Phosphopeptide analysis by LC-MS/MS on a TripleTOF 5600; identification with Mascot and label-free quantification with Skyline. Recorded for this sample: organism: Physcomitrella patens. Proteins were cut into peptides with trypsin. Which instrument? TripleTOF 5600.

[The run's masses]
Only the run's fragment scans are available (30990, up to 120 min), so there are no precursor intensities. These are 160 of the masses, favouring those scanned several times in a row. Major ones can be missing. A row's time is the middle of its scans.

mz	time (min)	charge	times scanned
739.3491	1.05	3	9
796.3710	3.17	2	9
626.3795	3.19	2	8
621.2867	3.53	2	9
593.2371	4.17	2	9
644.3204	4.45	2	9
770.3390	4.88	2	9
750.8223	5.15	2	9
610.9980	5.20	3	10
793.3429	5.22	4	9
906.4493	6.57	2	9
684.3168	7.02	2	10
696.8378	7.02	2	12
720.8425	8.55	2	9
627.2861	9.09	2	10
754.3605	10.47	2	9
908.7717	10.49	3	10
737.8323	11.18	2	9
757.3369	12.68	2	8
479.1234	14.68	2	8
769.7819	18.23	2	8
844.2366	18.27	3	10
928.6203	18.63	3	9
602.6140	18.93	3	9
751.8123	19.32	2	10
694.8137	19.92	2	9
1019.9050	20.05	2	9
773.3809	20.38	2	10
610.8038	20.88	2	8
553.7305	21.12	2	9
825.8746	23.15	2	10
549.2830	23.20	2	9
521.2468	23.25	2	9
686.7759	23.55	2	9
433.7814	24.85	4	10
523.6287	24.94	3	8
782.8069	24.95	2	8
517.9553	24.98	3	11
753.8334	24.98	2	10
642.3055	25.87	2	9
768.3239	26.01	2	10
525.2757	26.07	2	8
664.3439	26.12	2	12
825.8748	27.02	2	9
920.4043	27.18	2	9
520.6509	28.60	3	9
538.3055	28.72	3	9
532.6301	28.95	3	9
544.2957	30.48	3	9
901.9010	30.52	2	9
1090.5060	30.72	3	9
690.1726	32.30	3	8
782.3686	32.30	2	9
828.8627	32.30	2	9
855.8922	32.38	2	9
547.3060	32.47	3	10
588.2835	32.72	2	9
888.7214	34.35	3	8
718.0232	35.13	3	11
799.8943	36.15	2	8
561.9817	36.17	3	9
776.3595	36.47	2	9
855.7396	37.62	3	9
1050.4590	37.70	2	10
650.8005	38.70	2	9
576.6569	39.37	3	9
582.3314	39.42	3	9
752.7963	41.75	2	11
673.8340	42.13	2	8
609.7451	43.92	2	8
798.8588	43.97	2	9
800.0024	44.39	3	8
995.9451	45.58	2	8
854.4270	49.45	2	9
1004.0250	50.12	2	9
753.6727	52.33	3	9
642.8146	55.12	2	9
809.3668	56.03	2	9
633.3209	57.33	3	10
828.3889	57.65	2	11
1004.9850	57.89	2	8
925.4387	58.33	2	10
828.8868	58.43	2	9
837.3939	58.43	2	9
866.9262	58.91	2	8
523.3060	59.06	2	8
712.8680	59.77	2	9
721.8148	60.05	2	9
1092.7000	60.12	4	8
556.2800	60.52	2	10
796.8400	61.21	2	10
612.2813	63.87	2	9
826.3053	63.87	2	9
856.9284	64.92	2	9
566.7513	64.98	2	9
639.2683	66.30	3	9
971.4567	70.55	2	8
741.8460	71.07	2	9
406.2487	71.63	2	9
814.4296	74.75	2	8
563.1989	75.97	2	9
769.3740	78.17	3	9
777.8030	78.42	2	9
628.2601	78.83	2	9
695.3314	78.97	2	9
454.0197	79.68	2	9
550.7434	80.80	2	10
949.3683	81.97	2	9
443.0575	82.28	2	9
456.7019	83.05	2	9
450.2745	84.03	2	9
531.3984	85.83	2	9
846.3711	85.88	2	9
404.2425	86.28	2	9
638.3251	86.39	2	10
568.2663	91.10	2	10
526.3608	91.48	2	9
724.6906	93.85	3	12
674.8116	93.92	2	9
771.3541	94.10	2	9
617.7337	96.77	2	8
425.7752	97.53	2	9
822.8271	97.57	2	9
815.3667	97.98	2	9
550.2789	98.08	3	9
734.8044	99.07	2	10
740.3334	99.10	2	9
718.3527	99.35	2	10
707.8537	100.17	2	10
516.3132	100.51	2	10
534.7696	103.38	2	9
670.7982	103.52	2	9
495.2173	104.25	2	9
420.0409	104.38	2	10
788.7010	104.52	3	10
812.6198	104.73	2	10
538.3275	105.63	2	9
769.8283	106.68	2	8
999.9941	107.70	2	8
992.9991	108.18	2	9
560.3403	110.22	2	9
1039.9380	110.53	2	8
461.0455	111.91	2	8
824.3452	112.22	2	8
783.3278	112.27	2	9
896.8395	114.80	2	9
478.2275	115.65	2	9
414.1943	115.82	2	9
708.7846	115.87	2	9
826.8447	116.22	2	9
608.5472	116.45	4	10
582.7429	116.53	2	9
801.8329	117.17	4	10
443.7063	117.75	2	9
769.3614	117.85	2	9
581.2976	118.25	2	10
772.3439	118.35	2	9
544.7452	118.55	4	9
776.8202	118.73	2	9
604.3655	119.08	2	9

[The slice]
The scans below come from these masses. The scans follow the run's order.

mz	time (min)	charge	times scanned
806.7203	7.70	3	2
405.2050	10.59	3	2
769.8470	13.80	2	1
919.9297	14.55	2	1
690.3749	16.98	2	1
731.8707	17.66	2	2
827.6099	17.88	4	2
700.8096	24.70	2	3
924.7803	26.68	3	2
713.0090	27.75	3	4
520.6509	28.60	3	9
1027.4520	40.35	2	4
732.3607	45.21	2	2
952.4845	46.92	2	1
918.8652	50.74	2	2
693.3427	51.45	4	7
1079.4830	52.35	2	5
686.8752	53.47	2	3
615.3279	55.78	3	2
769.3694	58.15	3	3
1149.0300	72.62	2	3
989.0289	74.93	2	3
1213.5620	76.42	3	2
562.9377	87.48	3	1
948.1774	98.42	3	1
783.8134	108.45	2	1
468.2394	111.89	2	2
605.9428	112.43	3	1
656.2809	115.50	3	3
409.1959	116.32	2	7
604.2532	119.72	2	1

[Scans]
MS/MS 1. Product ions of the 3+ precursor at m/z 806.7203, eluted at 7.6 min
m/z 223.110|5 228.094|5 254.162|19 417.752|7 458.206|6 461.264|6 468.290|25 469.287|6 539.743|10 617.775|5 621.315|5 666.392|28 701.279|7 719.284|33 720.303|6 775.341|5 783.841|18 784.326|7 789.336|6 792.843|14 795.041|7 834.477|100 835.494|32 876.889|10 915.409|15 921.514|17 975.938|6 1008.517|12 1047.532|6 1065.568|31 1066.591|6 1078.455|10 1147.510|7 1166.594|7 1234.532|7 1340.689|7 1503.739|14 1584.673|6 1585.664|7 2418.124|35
Fragment ions: 254.162 b2, 417.752 y8++, 458.206 b8++, 461.264 y9++, 468.290 y4, 539.743 b9++, 617.775 b11-H2O++, 621.315 b6-H3PO4, 666.392 y6, 701.279 b6-H2O, 719.284 b6, 783.841 b15-H2O++, 784.326 b15-NH3++, 792.843 b15++, 834.477 y8, 876.889 b17++, 915.409 b8, 921.514 y9, 975.938 b19++, 1065.568 y11, 1078.455 b9, 1147.510 b10-H2O, 1166.594 y12, 1234.532 b11-H2O, 1340.689 y14, 1503.739 y15, 1584.673 b15, 1585.664 b15 iso1
Sequence: RPS(+79.97)PSNPVYSSTGSSPAPTPPVR (good, 85%) or RPSPS(+79.97)NPVYSSTGSSPAPTPPVR (speculative, 5%)
The fragments leave the site open.

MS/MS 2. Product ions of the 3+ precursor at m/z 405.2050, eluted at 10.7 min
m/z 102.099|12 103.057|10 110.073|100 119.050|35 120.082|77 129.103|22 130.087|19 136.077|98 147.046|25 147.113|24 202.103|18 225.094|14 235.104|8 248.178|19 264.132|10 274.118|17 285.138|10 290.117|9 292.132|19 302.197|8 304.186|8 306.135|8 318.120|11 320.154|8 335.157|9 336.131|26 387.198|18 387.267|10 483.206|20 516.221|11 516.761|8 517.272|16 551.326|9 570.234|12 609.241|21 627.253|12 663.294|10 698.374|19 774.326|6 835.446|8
Fragment ions: 110.073 imm H, 120.082 imm F, 129.103 y1-H2O, 130.087 y1-NH3, 136.077 imm Y, 147.113 y1, 264.132 a2, 274.118 b2-H2O, 292.132 b2, 516.221 b4, 516.761 y9-H2O++, 551.326 y5, 663.294 b5, 698.374 y6, 835.446 y7
Sequence: YQSHFSGFIK (firm, 99%)

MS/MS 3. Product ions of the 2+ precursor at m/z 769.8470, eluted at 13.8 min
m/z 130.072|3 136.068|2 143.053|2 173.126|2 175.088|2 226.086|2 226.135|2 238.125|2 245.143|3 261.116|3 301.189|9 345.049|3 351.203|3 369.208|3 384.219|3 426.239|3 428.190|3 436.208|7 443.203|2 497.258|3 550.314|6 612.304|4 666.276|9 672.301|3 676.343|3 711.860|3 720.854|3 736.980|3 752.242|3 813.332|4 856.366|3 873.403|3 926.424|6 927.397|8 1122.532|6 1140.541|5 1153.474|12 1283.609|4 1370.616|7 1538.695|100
Fragment ions: 301.189 y3, 351.203 b4-H2O, 369.208 b4, 384.219 y4-H3PO4, 612.304 b6, 666.276 y6, 720.854 prec-H3PO4++, 873.403 b8, 927.397 y8, 1140.541 b11-H3PO4, 1153.474 y10-NH3, 1370.616 y12, 1538.695 prec
Sequence: APSIQDNFPST(+79.97)PGK (fair, 70%) or APSIQDNFPS(+79.97)TPGK (speculative, 15%)
The fragments leave the site open.

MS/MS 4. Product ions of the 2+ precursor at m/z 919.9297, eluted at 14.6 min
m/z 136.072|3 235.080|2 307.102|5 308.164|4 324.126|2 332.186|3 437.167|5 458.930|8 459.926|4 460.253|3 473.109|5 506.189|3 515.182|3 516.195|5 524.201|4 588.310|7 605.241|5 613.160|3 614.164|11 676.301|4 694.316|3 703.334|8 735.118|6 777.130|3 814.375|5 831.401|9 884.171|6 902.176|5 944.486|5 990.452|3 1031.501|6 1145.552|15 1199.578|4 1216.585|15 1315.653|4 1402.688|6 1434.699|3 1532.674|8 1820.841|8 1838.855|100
Fragment ions: 437.167 b4, 460.253 y4, 506.189 b5-H2O, 524.201 b5, 588.310 y6, 676.301 b7-H2O, 694.316 b7, 703.334 y7, 814.375 y8-NH3, 831.401 y8, 944.486 y9, 990.452 b10-H2O, 1031.501 y10, 1145.552 y11, 1199.578 y12-NH3, 1216.585 y12, 1315.653 y13, 1402.688 y14, 1838.855 prec
Sequence: SGYESVANSIQDGAQQGK (firm, 99%)

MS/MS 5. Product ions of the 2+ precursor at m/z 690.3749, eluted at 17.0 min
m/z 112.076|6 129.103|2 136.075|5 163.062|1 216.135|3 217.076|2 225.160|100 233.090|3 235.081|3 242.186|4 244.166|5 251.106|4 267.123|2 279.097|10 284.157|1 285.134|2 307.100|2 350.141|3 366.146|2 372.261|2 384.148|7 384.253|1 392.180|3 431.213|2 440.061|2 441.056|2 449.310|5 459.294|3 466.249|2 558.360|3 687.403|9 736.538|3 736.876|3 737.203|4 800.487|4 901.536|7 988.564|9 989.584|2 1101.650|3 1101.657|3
Fragment ions: 129.103 y1-H2O, 136.075 imm Y, 244.166 y2, 251.106 a2, 279.097 b2, 372.261 y3, 392.180 b3, 431.213 STIE internal, 459.294 y4, 558.360 y5, 687.403 y6, 800.487 y7, 901.536 y8, 988.564 y9, 1101.650 y10
Sequence: YDLSTIEVSKPK (firm, 99%)

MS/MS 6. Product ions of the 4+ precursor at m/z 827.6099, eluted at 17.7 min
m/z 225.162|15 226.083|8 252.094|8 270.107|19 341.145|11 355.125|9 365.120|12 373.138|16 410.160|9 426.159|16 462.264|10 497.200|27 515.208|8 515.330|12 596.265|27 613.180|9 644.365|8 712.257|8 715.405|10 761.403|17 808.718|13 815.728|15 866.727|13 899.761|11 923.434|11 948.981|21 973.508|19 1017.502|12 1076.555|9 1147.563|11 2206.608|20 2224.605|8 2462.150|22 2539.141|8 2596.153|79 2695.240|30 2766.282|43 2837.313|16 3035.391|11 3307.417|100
Fragment ions: 373.138 b4-H3PO4, 515.208 b6-H3PO4, 515.330 y5, 613.180 b6, 644.365 y6, 712.257 b7, 715.405 y7, 808.718 y22+++, 973.508 y9, 2539.141 y23, 2596.153 y24, 2695.240 y25, 2766.282 y26, 2837.313 y27, 3035.391 y29-H2O, 3307.417 prec
Sequence: S(+79.97)SSEAAVGDNPDHGM(+15.99)ISRPSQDEEAEAIVGR (tentative, 40%) or SS(+79.97)SEAAVGDNPDHGM(+15.99)ISRPSQDEEAEAIVGR (speculative, 25%) or SSS(+79.97)EAAVGDNPDHGM(+15.99)ISRPSQDEEAEAIVGR (speculative, 25%)
The fragments leave the site open.

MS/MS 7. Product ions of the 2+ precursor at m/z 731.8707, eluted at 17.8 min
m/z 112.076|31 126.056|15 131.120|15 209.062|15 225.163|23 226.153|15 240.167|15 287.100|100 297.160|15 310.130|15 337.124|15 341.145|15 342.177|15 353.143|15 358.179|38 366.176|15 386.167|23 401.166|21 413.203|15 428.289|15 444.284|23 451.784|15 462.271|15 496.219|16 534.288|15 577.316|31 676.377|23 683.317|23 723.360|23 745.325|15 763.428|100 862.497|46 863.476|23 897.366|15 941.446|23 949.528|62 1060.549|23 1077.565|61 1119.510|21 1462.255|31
Fragment ions: 287.100 b3, 342.177 NVQ internal, 386.167 b4, 496.219 b5-H2O, 577.316 y5, 676.377 y6, 723.360 prec-NH3++, 763.428 y7, 862.497 y8, 949.528 y9, 1060.549 y10-NH3, 1077.565 y10
Sequence: DGNVQSVSVSELTK (firm, 99%)

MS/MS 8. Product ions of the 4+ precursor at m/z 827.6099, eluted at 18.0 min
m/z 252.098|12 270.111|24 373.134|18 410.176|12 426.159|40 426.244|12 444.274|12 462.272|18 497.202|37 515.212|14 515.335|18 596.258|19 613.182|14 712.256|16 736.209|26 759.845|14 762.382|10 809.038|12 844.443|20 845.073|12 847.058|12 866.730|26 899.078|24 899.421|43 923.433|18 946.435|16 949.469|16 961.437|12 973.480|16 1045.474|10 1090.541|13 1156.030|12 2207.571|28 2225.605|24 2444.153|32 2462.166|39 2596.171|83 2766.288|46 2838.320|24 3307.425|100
Fragment ions: 373.134 b4-H3PO4, 515.212 b6-H3PO4, 515.335 y5, 613.182 b6, 712.256 b7, 844.443 y8, 847.058 y23+++, 899.078 y25+++, 946.435 y27+++, 973.480 y9, 2596.171 y24, 2766.288 y26, 3307.425 prec
Sequence: S(+79.97)SSEAAVGDNPDHGM(+15.99)ISRPSQDEEAEAIVGR (speculative, 30%) or SSS(+79.97)EAAVGDNPDHGM(+15.99)ISRPSQDEEAEAIVGR (speculative, 30%) or SS(+79.97)SEAAVGDNPDHGM(+15.99)ISRPSQDEEAEAIVGR (speculative, 25%)
The fragments leave the site open.

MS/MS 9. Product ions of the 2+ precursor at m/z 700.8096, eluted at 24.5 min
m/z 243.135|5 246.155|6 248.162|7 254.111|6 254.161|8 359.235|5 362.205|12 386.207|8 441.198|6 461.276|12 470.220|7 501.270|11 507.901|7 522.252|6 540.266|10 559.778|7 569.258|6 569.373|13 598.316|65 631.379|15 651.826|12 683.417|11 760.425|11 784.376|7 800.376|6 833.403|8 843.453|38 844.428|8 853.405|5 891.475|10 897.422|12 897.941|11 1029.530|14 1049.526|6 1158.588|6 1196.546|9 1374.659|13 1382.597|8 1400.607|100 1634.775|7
Fragment ions: 248.162 y2, 254.111 b3-H3PO4, 362.205 y3, 461.276 y4, 559.778 y11-H2O++, 631.379 y6, 651.826 prec-H3PO4++, 760.425 y7, 891.475 y8, 1049.526 y10
Sequence: S(+79.97)PSGTMEGIVNTK (tentative, 50%) or SPS(+79.97)GTMEGIVNTK (tentative, 45%)
The fragments leave the site open.

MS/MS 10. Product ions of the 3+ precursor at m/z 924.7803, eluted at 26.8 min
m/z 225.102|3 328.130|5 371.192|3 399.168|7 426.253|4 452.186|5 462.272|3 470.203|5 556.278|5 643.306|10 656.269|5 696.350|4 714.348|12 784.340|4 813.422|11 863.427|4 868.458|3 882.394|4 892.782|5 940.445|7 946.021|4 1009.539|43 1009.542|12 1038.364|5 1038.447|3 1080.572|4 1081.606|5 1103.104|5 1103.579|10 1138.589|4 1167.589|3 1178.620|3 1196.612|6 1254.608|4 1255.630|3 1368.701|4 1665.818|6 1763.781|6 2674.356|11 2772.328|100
Fragment ions: 328.130 b5-H3PO4, 399.168 b6-H3PO4, 470.203 b7-H3PO4, 556.278 y5, 643.306 y6, 656.269 b8-H3PO4, 696.350 y7-H2O, 714.348 y7, 784.340 b9-H3PO4, 813.422 y8, 882.394 b18++, 940.445 b10-H3PO4, 946.021 y19++, 1009.542 y10, 1080.572 y11, 1138.589 y22++, 1167.589 y12, 1368.701 y14, 1665.818 b18-H3PO4, 1763.781 b18
Sequence: S(+79.97)GSGGAAWQRPGVLNSSAPVVASGQHSK (tentative, 50%) or SGS(+79.97)GGAAWQRPGVLNSSAPVVASGQHSK (tentative, 45%)
The fragments leave the site open.

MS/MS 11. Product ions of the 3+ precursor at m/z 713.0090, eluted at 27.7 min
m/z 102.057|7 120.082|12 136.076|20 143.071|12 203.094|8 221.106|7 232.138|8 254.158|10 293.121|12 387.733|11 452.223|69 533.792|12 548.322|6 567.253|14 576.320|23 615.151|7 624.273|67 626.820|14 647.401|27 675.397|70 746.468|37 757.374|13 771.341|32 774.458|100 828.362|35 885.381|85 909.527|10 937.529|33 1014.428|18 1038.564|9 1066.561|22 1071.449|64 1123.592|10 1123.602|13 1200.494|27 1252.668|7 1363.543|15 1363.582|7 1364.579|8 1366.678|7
Fragment ions: 120.082 imm F, 136.076 imm Y, 232.138 y2, 254.158 b2, 387.733 b8++, 452.223 y4, 533.792 b10++, 567.253 y5, 576.320 b6, 624.273 y6, 626.820 b12++, 647.401 a7, 675.397 b7, 746.468 a8, 757.374 b15++, 771.341 y7, 774.458 b8, 828.362 y8, 885.381 y9, 909.527 a9, 937.529 b9, 1014.428 y10, 1066.561 b10, 1071.449 y11, 1123.592 b11, 1200.494 y12, 1363.543 y13, 1366.678 b14
Sequence: RPPPGAVVYEGEGGFGDGYGR (firm, 99%)

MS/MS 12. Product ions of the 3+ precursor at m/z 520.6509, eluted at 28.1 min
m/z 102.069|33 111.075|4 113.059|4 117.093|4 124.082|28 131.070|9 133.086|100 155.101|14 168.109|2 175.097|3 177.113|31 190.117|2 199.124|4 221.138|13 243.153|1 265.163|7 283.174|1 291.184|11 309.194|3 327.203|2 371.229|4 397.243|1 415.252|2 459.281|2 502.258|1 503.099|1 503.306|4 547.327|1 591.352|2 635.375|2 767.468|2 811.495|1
Fragment ions: 397.243 b4, 767.468 b7
Sequence: SLVPKLEIVFMRK (speculative, 20%) or ATVVIAIKFTIVER (speculative, 5%)
More than one sequence is compatible with the scan.

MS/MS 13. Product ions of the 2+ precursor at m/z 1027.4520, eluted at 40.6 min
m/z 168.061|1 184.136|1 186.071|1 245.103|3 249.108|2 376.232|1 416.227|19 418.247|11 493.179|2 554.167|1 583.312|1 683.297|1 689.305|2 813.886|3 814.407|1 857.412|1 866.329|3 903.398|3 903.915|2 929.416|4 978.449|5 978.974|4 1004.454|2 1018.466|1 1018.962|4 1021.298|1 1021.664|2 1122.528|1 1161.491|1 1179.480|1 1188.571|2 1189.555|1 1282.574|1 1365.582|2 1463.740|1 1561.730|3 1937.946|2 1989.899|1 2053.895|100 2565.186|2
Fragment ions: 493.179 b4, 683.297 y13++, 689.305 b6, 857.412 b8-H2O, 866.329 y8, 903.398 y17++, 978.449 prec-H3PO4++, 1004.454 b9, 1161.491 y11-H2O, 1179.480 y11, 1188.571 b11, 1365.582 y13, 1463.740 y15-H3PO4, 1561.730 y15, 2053.895 prec
Sequence: (-17.03)-QHPM(+15.99)PVSVEAIGSSSS(+79.97)SFK (speculative, 20%) or (-17.03)-QHPM(+15.99)PVSVEAIGSSSSS(+79.97)FK (speculative, 20%) or (-17.03)-QHPM(+15.99)PVSVEAIGSSS(+79.97)SSFK (speculative, 15%) or (-17.03)-QHPM(+15.99)PVSVEAIGSS(+79.97)SSSFK (speculative, 15%)
The fragments leave the site open.

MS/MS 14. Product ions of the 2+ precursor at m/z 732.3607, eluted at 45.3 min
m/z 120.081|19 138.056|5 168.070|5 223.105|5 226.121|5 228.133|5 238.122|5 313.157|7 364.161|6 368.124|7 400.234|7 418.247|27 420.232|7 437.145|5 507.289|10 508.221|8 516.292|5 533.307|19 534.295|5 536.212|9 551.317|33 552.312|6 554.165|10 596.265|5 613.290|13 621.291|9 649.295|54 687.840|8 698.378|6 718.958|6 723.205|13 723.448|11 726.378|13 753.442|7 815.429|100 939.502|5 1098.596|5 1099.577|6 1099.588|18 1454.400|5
Fragment ions: no ion series assigned
Sequence: none found

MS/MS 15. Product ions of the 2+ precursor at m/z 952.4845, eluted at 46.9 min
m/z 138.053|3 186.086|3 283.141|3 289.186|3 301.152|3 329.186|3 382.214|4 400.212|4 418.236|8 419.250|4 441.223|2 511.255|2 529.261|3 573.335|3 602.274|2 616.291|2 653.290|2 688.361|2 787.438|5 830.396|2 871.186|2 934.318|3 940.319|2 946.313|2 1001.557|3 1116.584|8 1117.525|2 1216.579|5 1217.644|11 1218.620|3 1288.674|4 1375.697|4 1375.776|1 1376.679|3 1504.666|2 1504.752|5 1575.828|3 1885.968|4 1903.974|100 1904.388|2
Fragment ions: 289.186 y3, 301.152 GATA internal, 329.186 b4, 382.214 b5-H2O, 400.212 b5, 511.255 b6-H2O, 529.261 b6, 573.335 y6, 616.291 b7, 688.361 y7, 787.438 y8, 830.396 y17-NH3++, 1001.557 y10, 1116.584 y11, 1117.525 b12, 1217.644 y12, 1288.674 y13, 1375.697 y14, 1504.752 y15
Sequence: VGATAESATDTIVDNAVAAK (firm, 99%)

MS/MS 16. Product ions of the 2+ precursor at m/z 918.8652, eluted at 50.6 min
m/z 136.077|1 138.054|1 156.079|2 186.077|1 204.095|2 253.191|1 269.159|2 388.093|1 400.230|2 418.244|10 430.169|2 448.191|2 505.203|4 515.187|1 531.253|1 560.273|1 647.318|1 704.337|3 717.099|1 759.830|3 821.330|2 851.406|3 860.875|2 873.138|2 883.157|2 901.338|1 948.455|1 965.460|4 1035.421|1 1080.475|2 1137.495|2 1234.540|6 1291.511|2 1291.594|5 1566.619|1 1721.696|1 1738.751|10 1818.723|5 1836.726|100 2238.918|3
Fragment ions: 136.077 imm Y, 156.079 y1, 269.159 y2, 388.093 b3, 448.191 b5-H3PO4, 505.203 b6-H3PO4, 560.273 y4, 647.318 y5, 704.337 y6, 759.830 y15-H3PO4++, 851.406 y7, 965.460 y8, 1035.421 b11-H3PO4, 1080.475 y9, 1137.495 y10, 1234.540 y11, 1291.594 y12, 1836.726 prec
Sequence: YGS(+79.97)GTGPGDNFGSQYLH (fair, 80%) or YGSGT(+79.97)GPGDNFGSQYLH (speculative, 20%)
The fragments leave the site open.

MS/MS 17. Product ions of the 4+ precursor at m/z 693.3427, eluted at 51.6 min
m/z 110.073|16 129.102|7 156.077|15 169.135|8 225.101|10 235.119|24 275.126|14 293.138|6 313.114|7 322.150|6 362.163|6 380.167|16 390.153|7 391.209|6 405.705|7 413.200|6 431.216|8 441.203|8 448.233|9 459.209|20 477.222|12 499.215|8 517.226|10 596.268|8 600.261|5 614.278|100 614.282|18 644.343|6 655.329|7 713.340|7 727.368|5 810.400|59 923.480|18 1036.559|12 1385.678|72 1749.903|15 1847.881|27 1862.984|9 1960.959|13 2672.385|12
Fragment ions: 110.073 imm H, 156.077 y1, 235.119 PH internal, 275.126 y2-H2O, 293.138 y2, 322.150 PHS internal, 362.163 y3-H2O, 380.167 y3, 391.209 PVGH internal, 405.705 y7++, 448.233 PVGHG internal, 459.209 PHSH internal, 499.215 b5-H3PO4, 517.226 y4, 596.268 y5-H2O, 614.278 y5, 655.329 PVPHSH internal, 713.340 y6, 810.400 y7, 923.480 y8, 1385.678 prec++, 1749.903 b17-H3PO4, 1847.881 b17, 1862.984 b18-H3PO4, 1960.959 b18
Sequence: VDS(+79.97)QSSLKPVGHGITFNLPVPHSHH (speculative, 35%) or VDSQS(+79.97)SLKPVGHGITFNLPVPHSHH (speculative, 35%) or VDSQSSLKPVGHGIT(+79.97)FNLPVPHSHH (speculative, 10%) or VDSQSS(+79.97)LKPVGHGITFNLPVPHSHH (speculative, 10%)
The fragments leave the site open.

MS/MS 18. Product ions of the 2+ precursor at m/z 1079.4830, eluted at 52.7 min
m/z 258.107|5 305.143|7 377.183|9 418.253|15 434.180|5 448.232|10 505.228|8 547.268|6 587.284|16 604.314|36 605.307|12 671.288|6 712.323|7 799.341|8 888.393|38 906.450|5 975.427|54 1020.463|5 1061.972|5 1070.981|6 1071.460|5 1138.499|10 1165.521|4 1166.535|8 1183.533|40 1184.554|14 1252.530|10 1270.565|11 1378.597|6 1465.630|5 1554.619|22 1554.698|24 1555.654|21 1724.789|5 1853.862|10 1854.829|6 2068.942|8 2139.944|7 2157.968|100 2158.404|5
Fragment ions: 258.107 EQ internal, 305.143 y3, 377.183 b3, 434.180 y4, 547.268 y5, 587.284 b6-NH3, 604.314 b6, 888.393 y8, 975.427 y9, 1020.463 b10, 1070.981 prec-NH3++, 1138.499 y10, 1165.521 b11-H2O, 1183.533 b11, 1252.530 y11, 1270.565 b12, 1465.630 b14-NH3, 1724.789 b16, 2068.942 b19
Sequence: VNYAGVSTNNYSPDELEQSA (firm, 99%)

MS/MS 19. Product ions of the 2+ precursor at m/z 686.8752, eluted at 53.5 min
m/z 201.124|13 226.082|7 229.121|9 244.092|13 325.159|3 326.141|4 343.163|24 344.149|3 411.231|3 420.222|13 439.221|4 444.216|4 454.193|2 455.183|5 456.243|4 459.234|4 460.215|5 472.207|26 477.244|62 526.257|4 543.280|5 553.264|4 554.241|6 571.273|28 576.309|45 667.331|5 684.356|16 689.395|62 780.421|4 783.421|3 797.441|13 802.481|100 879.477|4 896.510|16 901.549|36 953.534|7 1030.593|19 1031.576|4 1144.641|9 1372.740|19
Fragment ions: 201.124 a2, 226.082 NE-H2O internal, 229.121 b2, 244.092 NE internal, 326.141 b3-NH3, 343.163 b3, 420.222 y4, 454.193 b4-H2O, 455.183 b4-NH3, 459.234 y5-H2O, 460.215 y5-NH3, 472.207 b4, 477.244 y5, 543.280 a5, 553.264 b5-H2O, 554.241 b5-NH3, 571.273 b5, 576.309 y6, 667.331 b6-NH3, 684.356 b6, 689.395 y7, 780.421 b7-NH3, 797.441 b7, 802.481 y8, 879.477 b8-NH3, 896.510 b8, 901.549 y9, 953.534 b9, 1030.593 y10, 1144.641 y11, 1372.740 prec
Sequence: DLNEVILVGGSTR (firm, 99%)

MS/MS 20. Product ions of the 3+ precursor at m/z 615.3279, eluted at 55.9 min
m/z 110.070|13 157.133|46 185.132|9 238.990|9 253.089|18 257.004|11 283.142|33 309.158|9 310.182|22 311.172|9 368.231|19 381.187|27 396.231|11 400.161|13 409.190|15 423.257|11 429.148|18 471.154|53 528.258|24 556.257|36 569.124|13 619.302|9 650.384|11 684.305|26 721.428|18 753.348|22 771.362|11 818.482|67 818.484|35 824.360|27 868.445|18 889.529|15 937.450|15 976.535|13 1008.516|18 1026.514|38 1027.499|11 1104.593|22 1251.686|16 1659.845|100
Fragment ions: 110.070 imm H, 157.133 a2, 185.132 b2, 283.142 PAN internal, 310.182 y2, 400.161 DHF internal, 423.257 y3, 650.384 y5, 721.428 y6, 818.482 y7, 868.445 b9, 889.529 y8, 937.450 b10-H2O, 976.535 y9, 1026.514 b11, 1104.593 y11, 1251.686 y12, 1659.845 y16
Sequence: AIGVDHFGASAPANILYK (firm, 99%)

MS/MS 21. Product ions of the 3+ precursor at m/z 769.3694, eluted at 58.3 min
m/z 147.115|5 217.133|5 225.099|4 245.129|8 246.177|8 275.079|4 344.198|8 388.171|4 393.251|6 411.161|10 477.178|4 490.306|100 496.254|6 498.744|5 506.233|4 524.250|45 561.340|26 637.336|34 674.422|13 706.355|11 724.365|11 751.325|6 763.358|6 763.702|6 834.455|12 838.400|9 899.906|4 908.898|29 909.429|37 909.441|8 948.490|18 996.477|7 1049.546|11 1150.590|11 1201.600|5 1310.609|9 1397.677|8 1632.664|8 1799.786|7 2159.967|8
Fragment ions: 147.115 y1, 217.133 PF-CO internal, 225.099 b2, 245.129 PF internal, 246.177 y2, 275.079 NC(+57.02) internal, 344.198 PFV internal, 393.251 y3, 411.161 b4, 477.178 C(+57.02)TTN internal, 490.306 y4, 496.254 a5, 498.744 b10++, 506.233 b5-H2O, 524.250 b5, 561.340 y5, 637.336 b6, 674.422 y6, 706.355 b7-H2O, 724.365 b7, 763.358 prec-H2O+++, 763.702 prec-NH3+++, 834.455 y7, 838.400 b8, 899.906 b17-H2O++, 908.898 b17++, 909.441 b9, 948.490 y8, 996.477 b10, 1049.546 y9, 1150.590 y10, 1310.609 y11, 1397.677 y12, 1632.664 b15, 1799.786 b17-NH3, 2159.967 b20
Sequence: HSDAIISNASC(+57.02)TTNC(+57.02)LAPFVK (firm, 99%)

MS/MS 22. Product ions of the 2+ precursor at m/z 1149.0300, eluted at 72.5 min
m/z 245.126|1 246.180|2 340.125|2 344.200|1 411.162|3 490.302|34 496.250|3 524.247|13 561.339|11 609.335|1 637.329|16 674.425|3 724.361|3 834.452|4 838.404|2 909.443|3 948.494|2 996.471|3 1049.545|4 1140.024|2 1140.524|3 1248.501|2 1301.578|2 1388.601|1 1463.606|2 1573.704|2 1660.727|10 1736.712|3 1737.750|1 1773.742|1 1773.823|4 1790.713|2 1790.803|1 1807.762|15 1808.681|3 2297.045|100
Compared with scan 21, the neutral mass is about 9.04 Da lighter. Shared peaks include scan 21's b10, y2, y4, y5, y6, y7, y8 and y9. Moved by the same mass: scan 21's y11 to 1301.578.
Fragment ions: 246.180 y2, 340.125 b3, 411.162 b4, 490.302 y4, 496.250 a5, 524.247 b5, 561.339 y5, 609.335 a6, 637.329 b6, 674.425 y6, 724.361 b7, 834.452 y7, 838.404 b8, 909.443 b9, 948.494 y8, 996.471 b10, 1049.545 y9, 1140.024 prec-H2O++, 1140.524 prec-NH3++, 1248.501 b12, 1301.578 y11, 1388.601 y12, 1463.606 b14, 1573.704 y14, 1660.727 y15, 1736.712 b16, 1773.823 y16, 1790.713 b17-NH3, 1807.762 b17, 2297.045 prec
Sequence: HSDAIISNASC(+47.98)TTNC(+57.02)LAPFVK (good, 90%)

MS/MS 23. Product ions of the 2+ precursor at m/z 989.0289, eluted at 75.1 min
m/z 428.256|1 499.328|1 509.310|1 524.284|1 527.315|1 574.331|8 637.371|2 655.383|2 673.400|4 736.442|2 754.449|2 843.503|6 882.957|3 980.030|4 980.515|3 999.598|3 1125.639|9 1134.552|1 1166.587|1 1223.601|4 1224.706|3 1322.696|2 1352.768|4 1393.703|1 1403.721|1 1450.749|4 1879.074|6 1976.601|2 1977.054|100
Fragment ions: 428.256 b5, 499.328 a6, 509.310 b6-H2O, 527.315 b6, 574.331 y6, 637.371 b8-H2O, 655.383 b8, 673.400 y7, 736.442 b9-H2O, 754.449 b9, 843.503 y9, 882.957 y20++, 980.030 prec-H2O++, 980.515 prec-NH3++, 999.598 y11, 1125.639 y13-H3PO4, 1134.552 b13, 1166.587 y12, 1223.601 y13, 1224.706 y14-H3PO4, 1322.696 y14, 1352.768 y16-H3PO4, 1393.703 y15, 1403.721 b16, 1450.749 y16, 1977.054 prec
Sequence: LVGTGVGAVGS(+79.97)GVGLVGSGVVR (firm, 99%)

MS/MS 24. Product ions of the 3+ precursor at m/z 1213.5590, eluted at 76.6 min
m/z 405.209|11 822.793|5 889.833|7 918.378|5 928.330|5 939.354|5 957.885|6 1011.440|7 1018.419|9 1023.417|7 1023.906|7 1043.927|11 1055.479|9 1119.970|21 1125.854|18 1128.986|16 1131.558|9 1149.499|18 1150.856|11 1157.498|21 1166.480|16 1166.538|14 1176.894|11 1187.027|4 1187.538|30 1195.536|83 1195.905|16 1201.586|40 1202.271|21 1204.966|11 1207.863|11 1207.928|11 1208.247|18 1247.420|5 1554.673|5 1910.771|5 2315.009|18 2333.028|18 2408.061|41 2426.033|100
Fragment ions: no ion series assigned
Sequence: unknown

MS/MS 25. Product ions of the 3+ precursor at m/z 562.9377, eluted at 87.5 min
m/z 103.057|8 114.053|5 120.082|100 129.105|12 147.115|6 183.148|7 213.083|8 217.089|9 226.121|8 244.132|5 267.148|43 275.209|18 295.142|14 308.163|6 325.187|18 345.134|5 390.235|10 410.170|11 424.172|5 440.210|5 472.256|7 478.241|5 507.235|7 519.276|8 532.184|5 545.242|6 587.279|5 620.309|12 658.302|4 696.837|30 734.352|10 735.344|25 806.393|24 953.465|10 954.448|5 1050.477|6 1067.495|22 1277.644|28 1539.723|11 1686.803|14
Fragment ions: 120.082 imm F, 147.115 y1, 244.132 DK internal, 267.148 a2, 275.209 y2, 295.142 b2, 325.187 PLN internal, 390.235 y3, 410.170 b3, 472.256 PLNF internal, 519.276 y4, 620.309 b5, 696.837 y12++, 734.352 b6, 735.344 y6, 806.393 y7, 953.465 y8, 1050.477 b9-NH3, 1067.495 b9, 1277.644 y11, 1539.723 y13, 1686.803 prec
Sequence: FFDPLNFADTEDKK (firm, 99%)

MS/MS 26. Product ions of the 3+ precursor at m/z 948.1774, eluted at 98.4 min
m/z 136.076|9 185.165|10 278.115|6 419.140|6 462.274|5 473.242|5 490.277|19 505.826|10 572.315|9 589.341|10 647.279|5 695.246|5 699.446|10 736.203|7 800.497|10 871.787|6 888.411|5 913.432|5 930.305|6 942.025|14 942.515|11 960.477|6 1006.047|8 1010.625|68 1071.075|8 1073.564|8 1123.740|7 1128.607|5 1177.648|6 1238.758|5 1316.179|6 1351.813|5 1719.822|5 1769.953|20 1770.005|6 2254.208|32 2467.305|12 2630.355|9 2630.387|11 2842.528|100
Fragment ions: 136.076 imm Y, 185.165 a2, 278.115 YN internal, 419.140 STDD internal, 473.242 b4-NH3, 505.826 y9++, 572.315 b5-NH3, 589.341 b5, 699.446 y6, 800.497 y7, 942.025 y17++, 942.515 prec-NH3+++, 960.477 b8, 1006.047 y18++, 1010.625 y9, 1073.564 b9, 1123.740 y10, 1238.758 y11, 1351.813 y12, 1719.822 b15, 1769.953 y16, 2254.208 y20, 2467.305 y22, 2630.355 y23, 2842.528 prec
Sequence: VLYNVNEQISTDDIDIPLTTVRPVK (firm, 99%)

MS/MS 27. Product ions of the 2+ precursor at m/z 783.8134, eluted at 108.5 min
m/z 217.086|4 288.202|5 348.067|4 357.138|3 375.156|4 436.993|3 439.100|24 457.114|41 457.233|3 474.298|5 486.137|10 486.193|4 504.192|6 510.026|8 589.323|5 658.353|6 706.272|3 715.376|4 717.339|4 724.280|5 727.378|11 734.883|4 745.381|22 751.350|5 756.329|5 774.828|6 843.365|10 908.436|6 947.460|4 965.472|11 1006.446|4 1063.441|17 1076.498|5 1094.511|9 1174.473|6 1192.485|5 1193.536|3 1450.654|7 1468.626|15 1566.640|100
Fragment ions: 288.202 y2, 357.138 b4-H2O, 375.156 b4, 474.298 y4, 504.192 b5, 589.323 y5, 658.353 y6-H3PO4, 706.272 b7-H2O, 724.280 b7, 745.381 y7-H3PO4, 756.329 y6, 774.828 prec-H2O++, 843.365 y7, 908.436 y8-H3PO4, 965.472 y9-H3PO4, 1063.441 y9, 1094.511 y10-H3PO4, 1174.473 y10-H2O, 1192.485 y10
Sequence: ASSEEGYSS(+79.97)DSVLR (good, 90%)

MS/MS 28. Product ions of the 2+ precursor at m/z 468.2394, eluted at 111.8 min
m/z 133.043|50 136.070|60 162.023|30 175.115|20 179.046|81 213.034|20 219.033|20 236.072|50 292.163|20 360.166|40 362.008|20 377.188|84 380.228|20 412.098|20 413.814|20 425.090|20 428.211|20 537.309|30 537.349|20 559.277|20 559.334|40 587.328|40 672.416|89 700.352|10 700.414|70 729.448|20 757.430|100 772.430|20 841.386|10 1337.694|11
Fragment ions: 133.043 imm C(cam), 179.046 y1, 236.072 y2, 360.166 b3-NH3, 377.188 b3, 559.334 a5, 587.328 b5, 672.416 a6, 700.414 b6, 757.430 b7
Sequence: YGRPLLGC(+57.02) (good, 90%)

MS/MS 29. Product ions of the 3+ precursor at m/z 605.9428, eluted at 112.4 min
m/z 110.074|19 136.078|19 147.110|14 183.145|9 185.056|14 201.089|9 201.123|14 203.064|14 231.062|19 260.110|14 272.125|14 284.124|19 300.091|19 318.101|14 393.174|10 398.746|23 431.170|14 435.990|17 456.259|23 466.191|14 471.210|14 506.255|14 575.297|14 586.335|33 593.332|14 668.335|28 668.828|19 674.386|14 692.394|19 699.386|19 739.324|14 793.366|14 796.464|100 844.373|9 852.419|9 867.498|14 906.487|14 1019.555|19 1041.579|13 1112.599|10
Fragment ions: 110.074 imm H, 136.078 imm Y, 147.110 y1, 203.064 a2, 231.062 b2, 456.259 y4, 575.297 y5-H2O, 668.335 y12++, 674.386 y6-H2O, 692.394 y6, 906.487 y8, 1019.555 y9
Sequence: DDSYNSDLDVVHATHK (good, 90%)

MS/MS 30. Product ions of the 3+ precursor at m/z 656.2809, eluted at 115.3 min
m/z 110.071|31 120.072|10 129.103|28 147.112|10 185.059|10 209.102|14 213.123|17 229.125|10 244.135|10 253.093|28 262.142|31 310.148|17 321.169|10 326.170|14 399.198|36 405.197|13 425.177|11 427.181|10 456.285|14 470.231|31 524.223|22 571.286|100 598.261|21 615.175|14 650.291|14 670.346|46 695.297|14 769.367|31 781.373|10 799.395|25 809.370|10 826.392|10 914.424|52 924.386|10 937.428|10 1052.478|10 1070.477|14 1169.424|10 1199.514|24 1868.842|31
Fragment ions: 110.071 imm H, 129.103 y1-H2O, 147.112 y1, 209.102 AH internal, 253.093 HD internal, 262.142 y2, 326.170 b3-NH3, 399.198 y3, 425.177 b7-H2O++, 456.285 b4, 470.231 y4, 571.286 y5, 670.346 y6, 769.367 b7-H3PO4, 781.373 y7-H2O, 799.395 y7, 826.392 b8-H3PO4, 914.424 y8, 924.386 b8, 1070.477 b10-H3PO4, 1199.514 b11-H3PO4
Sequence: KVDLES(+79.97)DGEDEVTAHDK (firm, 99%)

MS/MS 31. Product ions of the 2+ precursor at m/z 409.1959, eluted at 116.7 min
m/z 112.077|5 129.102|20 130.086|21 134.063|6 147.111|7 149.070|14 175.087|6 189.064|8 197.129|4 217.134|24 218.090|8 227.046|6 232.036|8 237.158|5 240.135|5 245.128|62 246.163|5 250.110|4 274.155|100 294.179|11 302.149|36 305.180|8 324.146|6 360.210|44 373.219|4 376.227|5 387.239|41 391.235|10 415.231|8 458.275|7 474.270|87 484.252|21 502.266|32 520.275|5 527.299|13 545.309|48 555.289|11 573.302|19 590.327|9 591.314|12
Fragment ions: no ion series assigned
Sequence: unknown

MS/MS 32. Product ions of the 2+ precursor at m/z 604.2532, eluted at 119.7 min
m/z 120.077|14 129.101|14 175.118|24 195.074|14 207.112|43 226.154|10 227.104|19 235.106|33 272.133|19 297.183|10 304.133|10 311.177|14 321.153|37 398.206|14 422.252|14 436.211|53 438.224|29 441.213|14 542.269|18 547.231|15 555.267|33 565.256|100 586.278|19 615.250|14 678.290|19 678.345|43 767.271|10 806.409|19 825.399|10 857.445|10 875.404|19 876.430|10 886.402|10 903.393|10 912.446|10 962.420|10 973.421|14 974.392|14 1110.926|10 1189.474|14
Fragment ions: 175.118 y1, 207.112 a2, 235.106 b2, 304.133 b3-H3PO4, 436.211 y4, 555.267 prec-H3PO4++, 565.256 y5, 678.345 y6, 806.409 y7, 875.404 y8-H3PO4
Sequence: SFS(+79.97)QIESSSR (firm, 98%)

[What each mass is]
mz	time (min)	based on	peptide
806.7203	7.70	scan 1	RPS(+79.97)PSNPVYSSTGSSPAPTPPVR (site uncertain)
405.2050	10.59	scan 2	YQSHFSGFIK
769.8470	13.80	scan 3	APSIQDNFPST(+79.97)PGK (site uncertain)
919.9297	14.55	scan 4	SGYESVANSIQDGAQQGK
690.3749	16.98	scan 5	YDLSTIEVSKPK
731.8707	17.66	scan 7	DGNVQSVSVSELTK
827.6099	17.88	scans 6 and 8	S(+79.97)SSEAAVGDNPDHGM(+15.99)ISRPSQDEEAEAIVGR (site uncertain)
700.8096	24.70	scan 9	S(+79.97)PSGTMEGIVNTK (site uncertain)
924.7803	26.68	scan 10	S(+79.97)GSGGAAWQRPGVLNSSAPVVASGQHSK (site uncertain)
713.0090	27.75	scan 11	RPPPGAVVYEGEGGFGDGYGR
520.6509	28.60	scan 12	SLVPKLEIVFMRK (only a guess)
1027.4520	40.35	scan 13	(-17.03)-QHPM(+15.99)PVSVEAIGSSSS(+79.97)SFK (only a guess)
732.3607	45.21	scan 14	unlabelled
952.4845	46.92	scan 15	VGATAESATDTIVDNAVAAK
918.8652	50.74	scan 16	YGS(+79.97)GTGPGDNFGSQYLH (site uncertain)
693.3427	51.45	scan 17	VDS(+79.97)QSSLKPVGHGITFNLPVPHSHH (site uncertain)
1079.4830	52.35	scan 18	VNYAGVSTNNYSPDELEQSA
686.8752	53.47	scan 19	DLNEVILVGGSTR
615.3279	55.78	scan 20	AIGVDHFGASAPANILYK
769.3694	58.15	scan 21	HSDAIISNASC(+57.02)TTNC(+57.02)LAPFVK
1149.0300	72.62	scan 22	HSDAIISNASC(+47.98)TTNC(+57.02)LAPFVK
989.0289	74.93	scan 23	LVGTGVGAVGS(+79.97)GVGLVGSGVVR
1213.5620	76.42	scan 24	unlabelled
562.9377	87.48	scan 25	FFDPLNFADTEDKK
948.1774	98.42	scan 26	VLYNVNEQISTDDIDIPLTTVRPVK
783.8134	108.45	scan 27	ASSEEGYSS(+79.97)DSVLR
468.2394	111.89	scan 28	YGRPLLGC(+57.02)
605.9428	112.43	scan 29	DDSYNSDLDVVHATHK
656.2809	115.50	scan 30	KVDLES(+79.97)DGEDEVTAHDK
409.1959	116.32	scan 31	unlabelled
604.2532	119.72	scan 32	SFS(+79.97)QIESSSR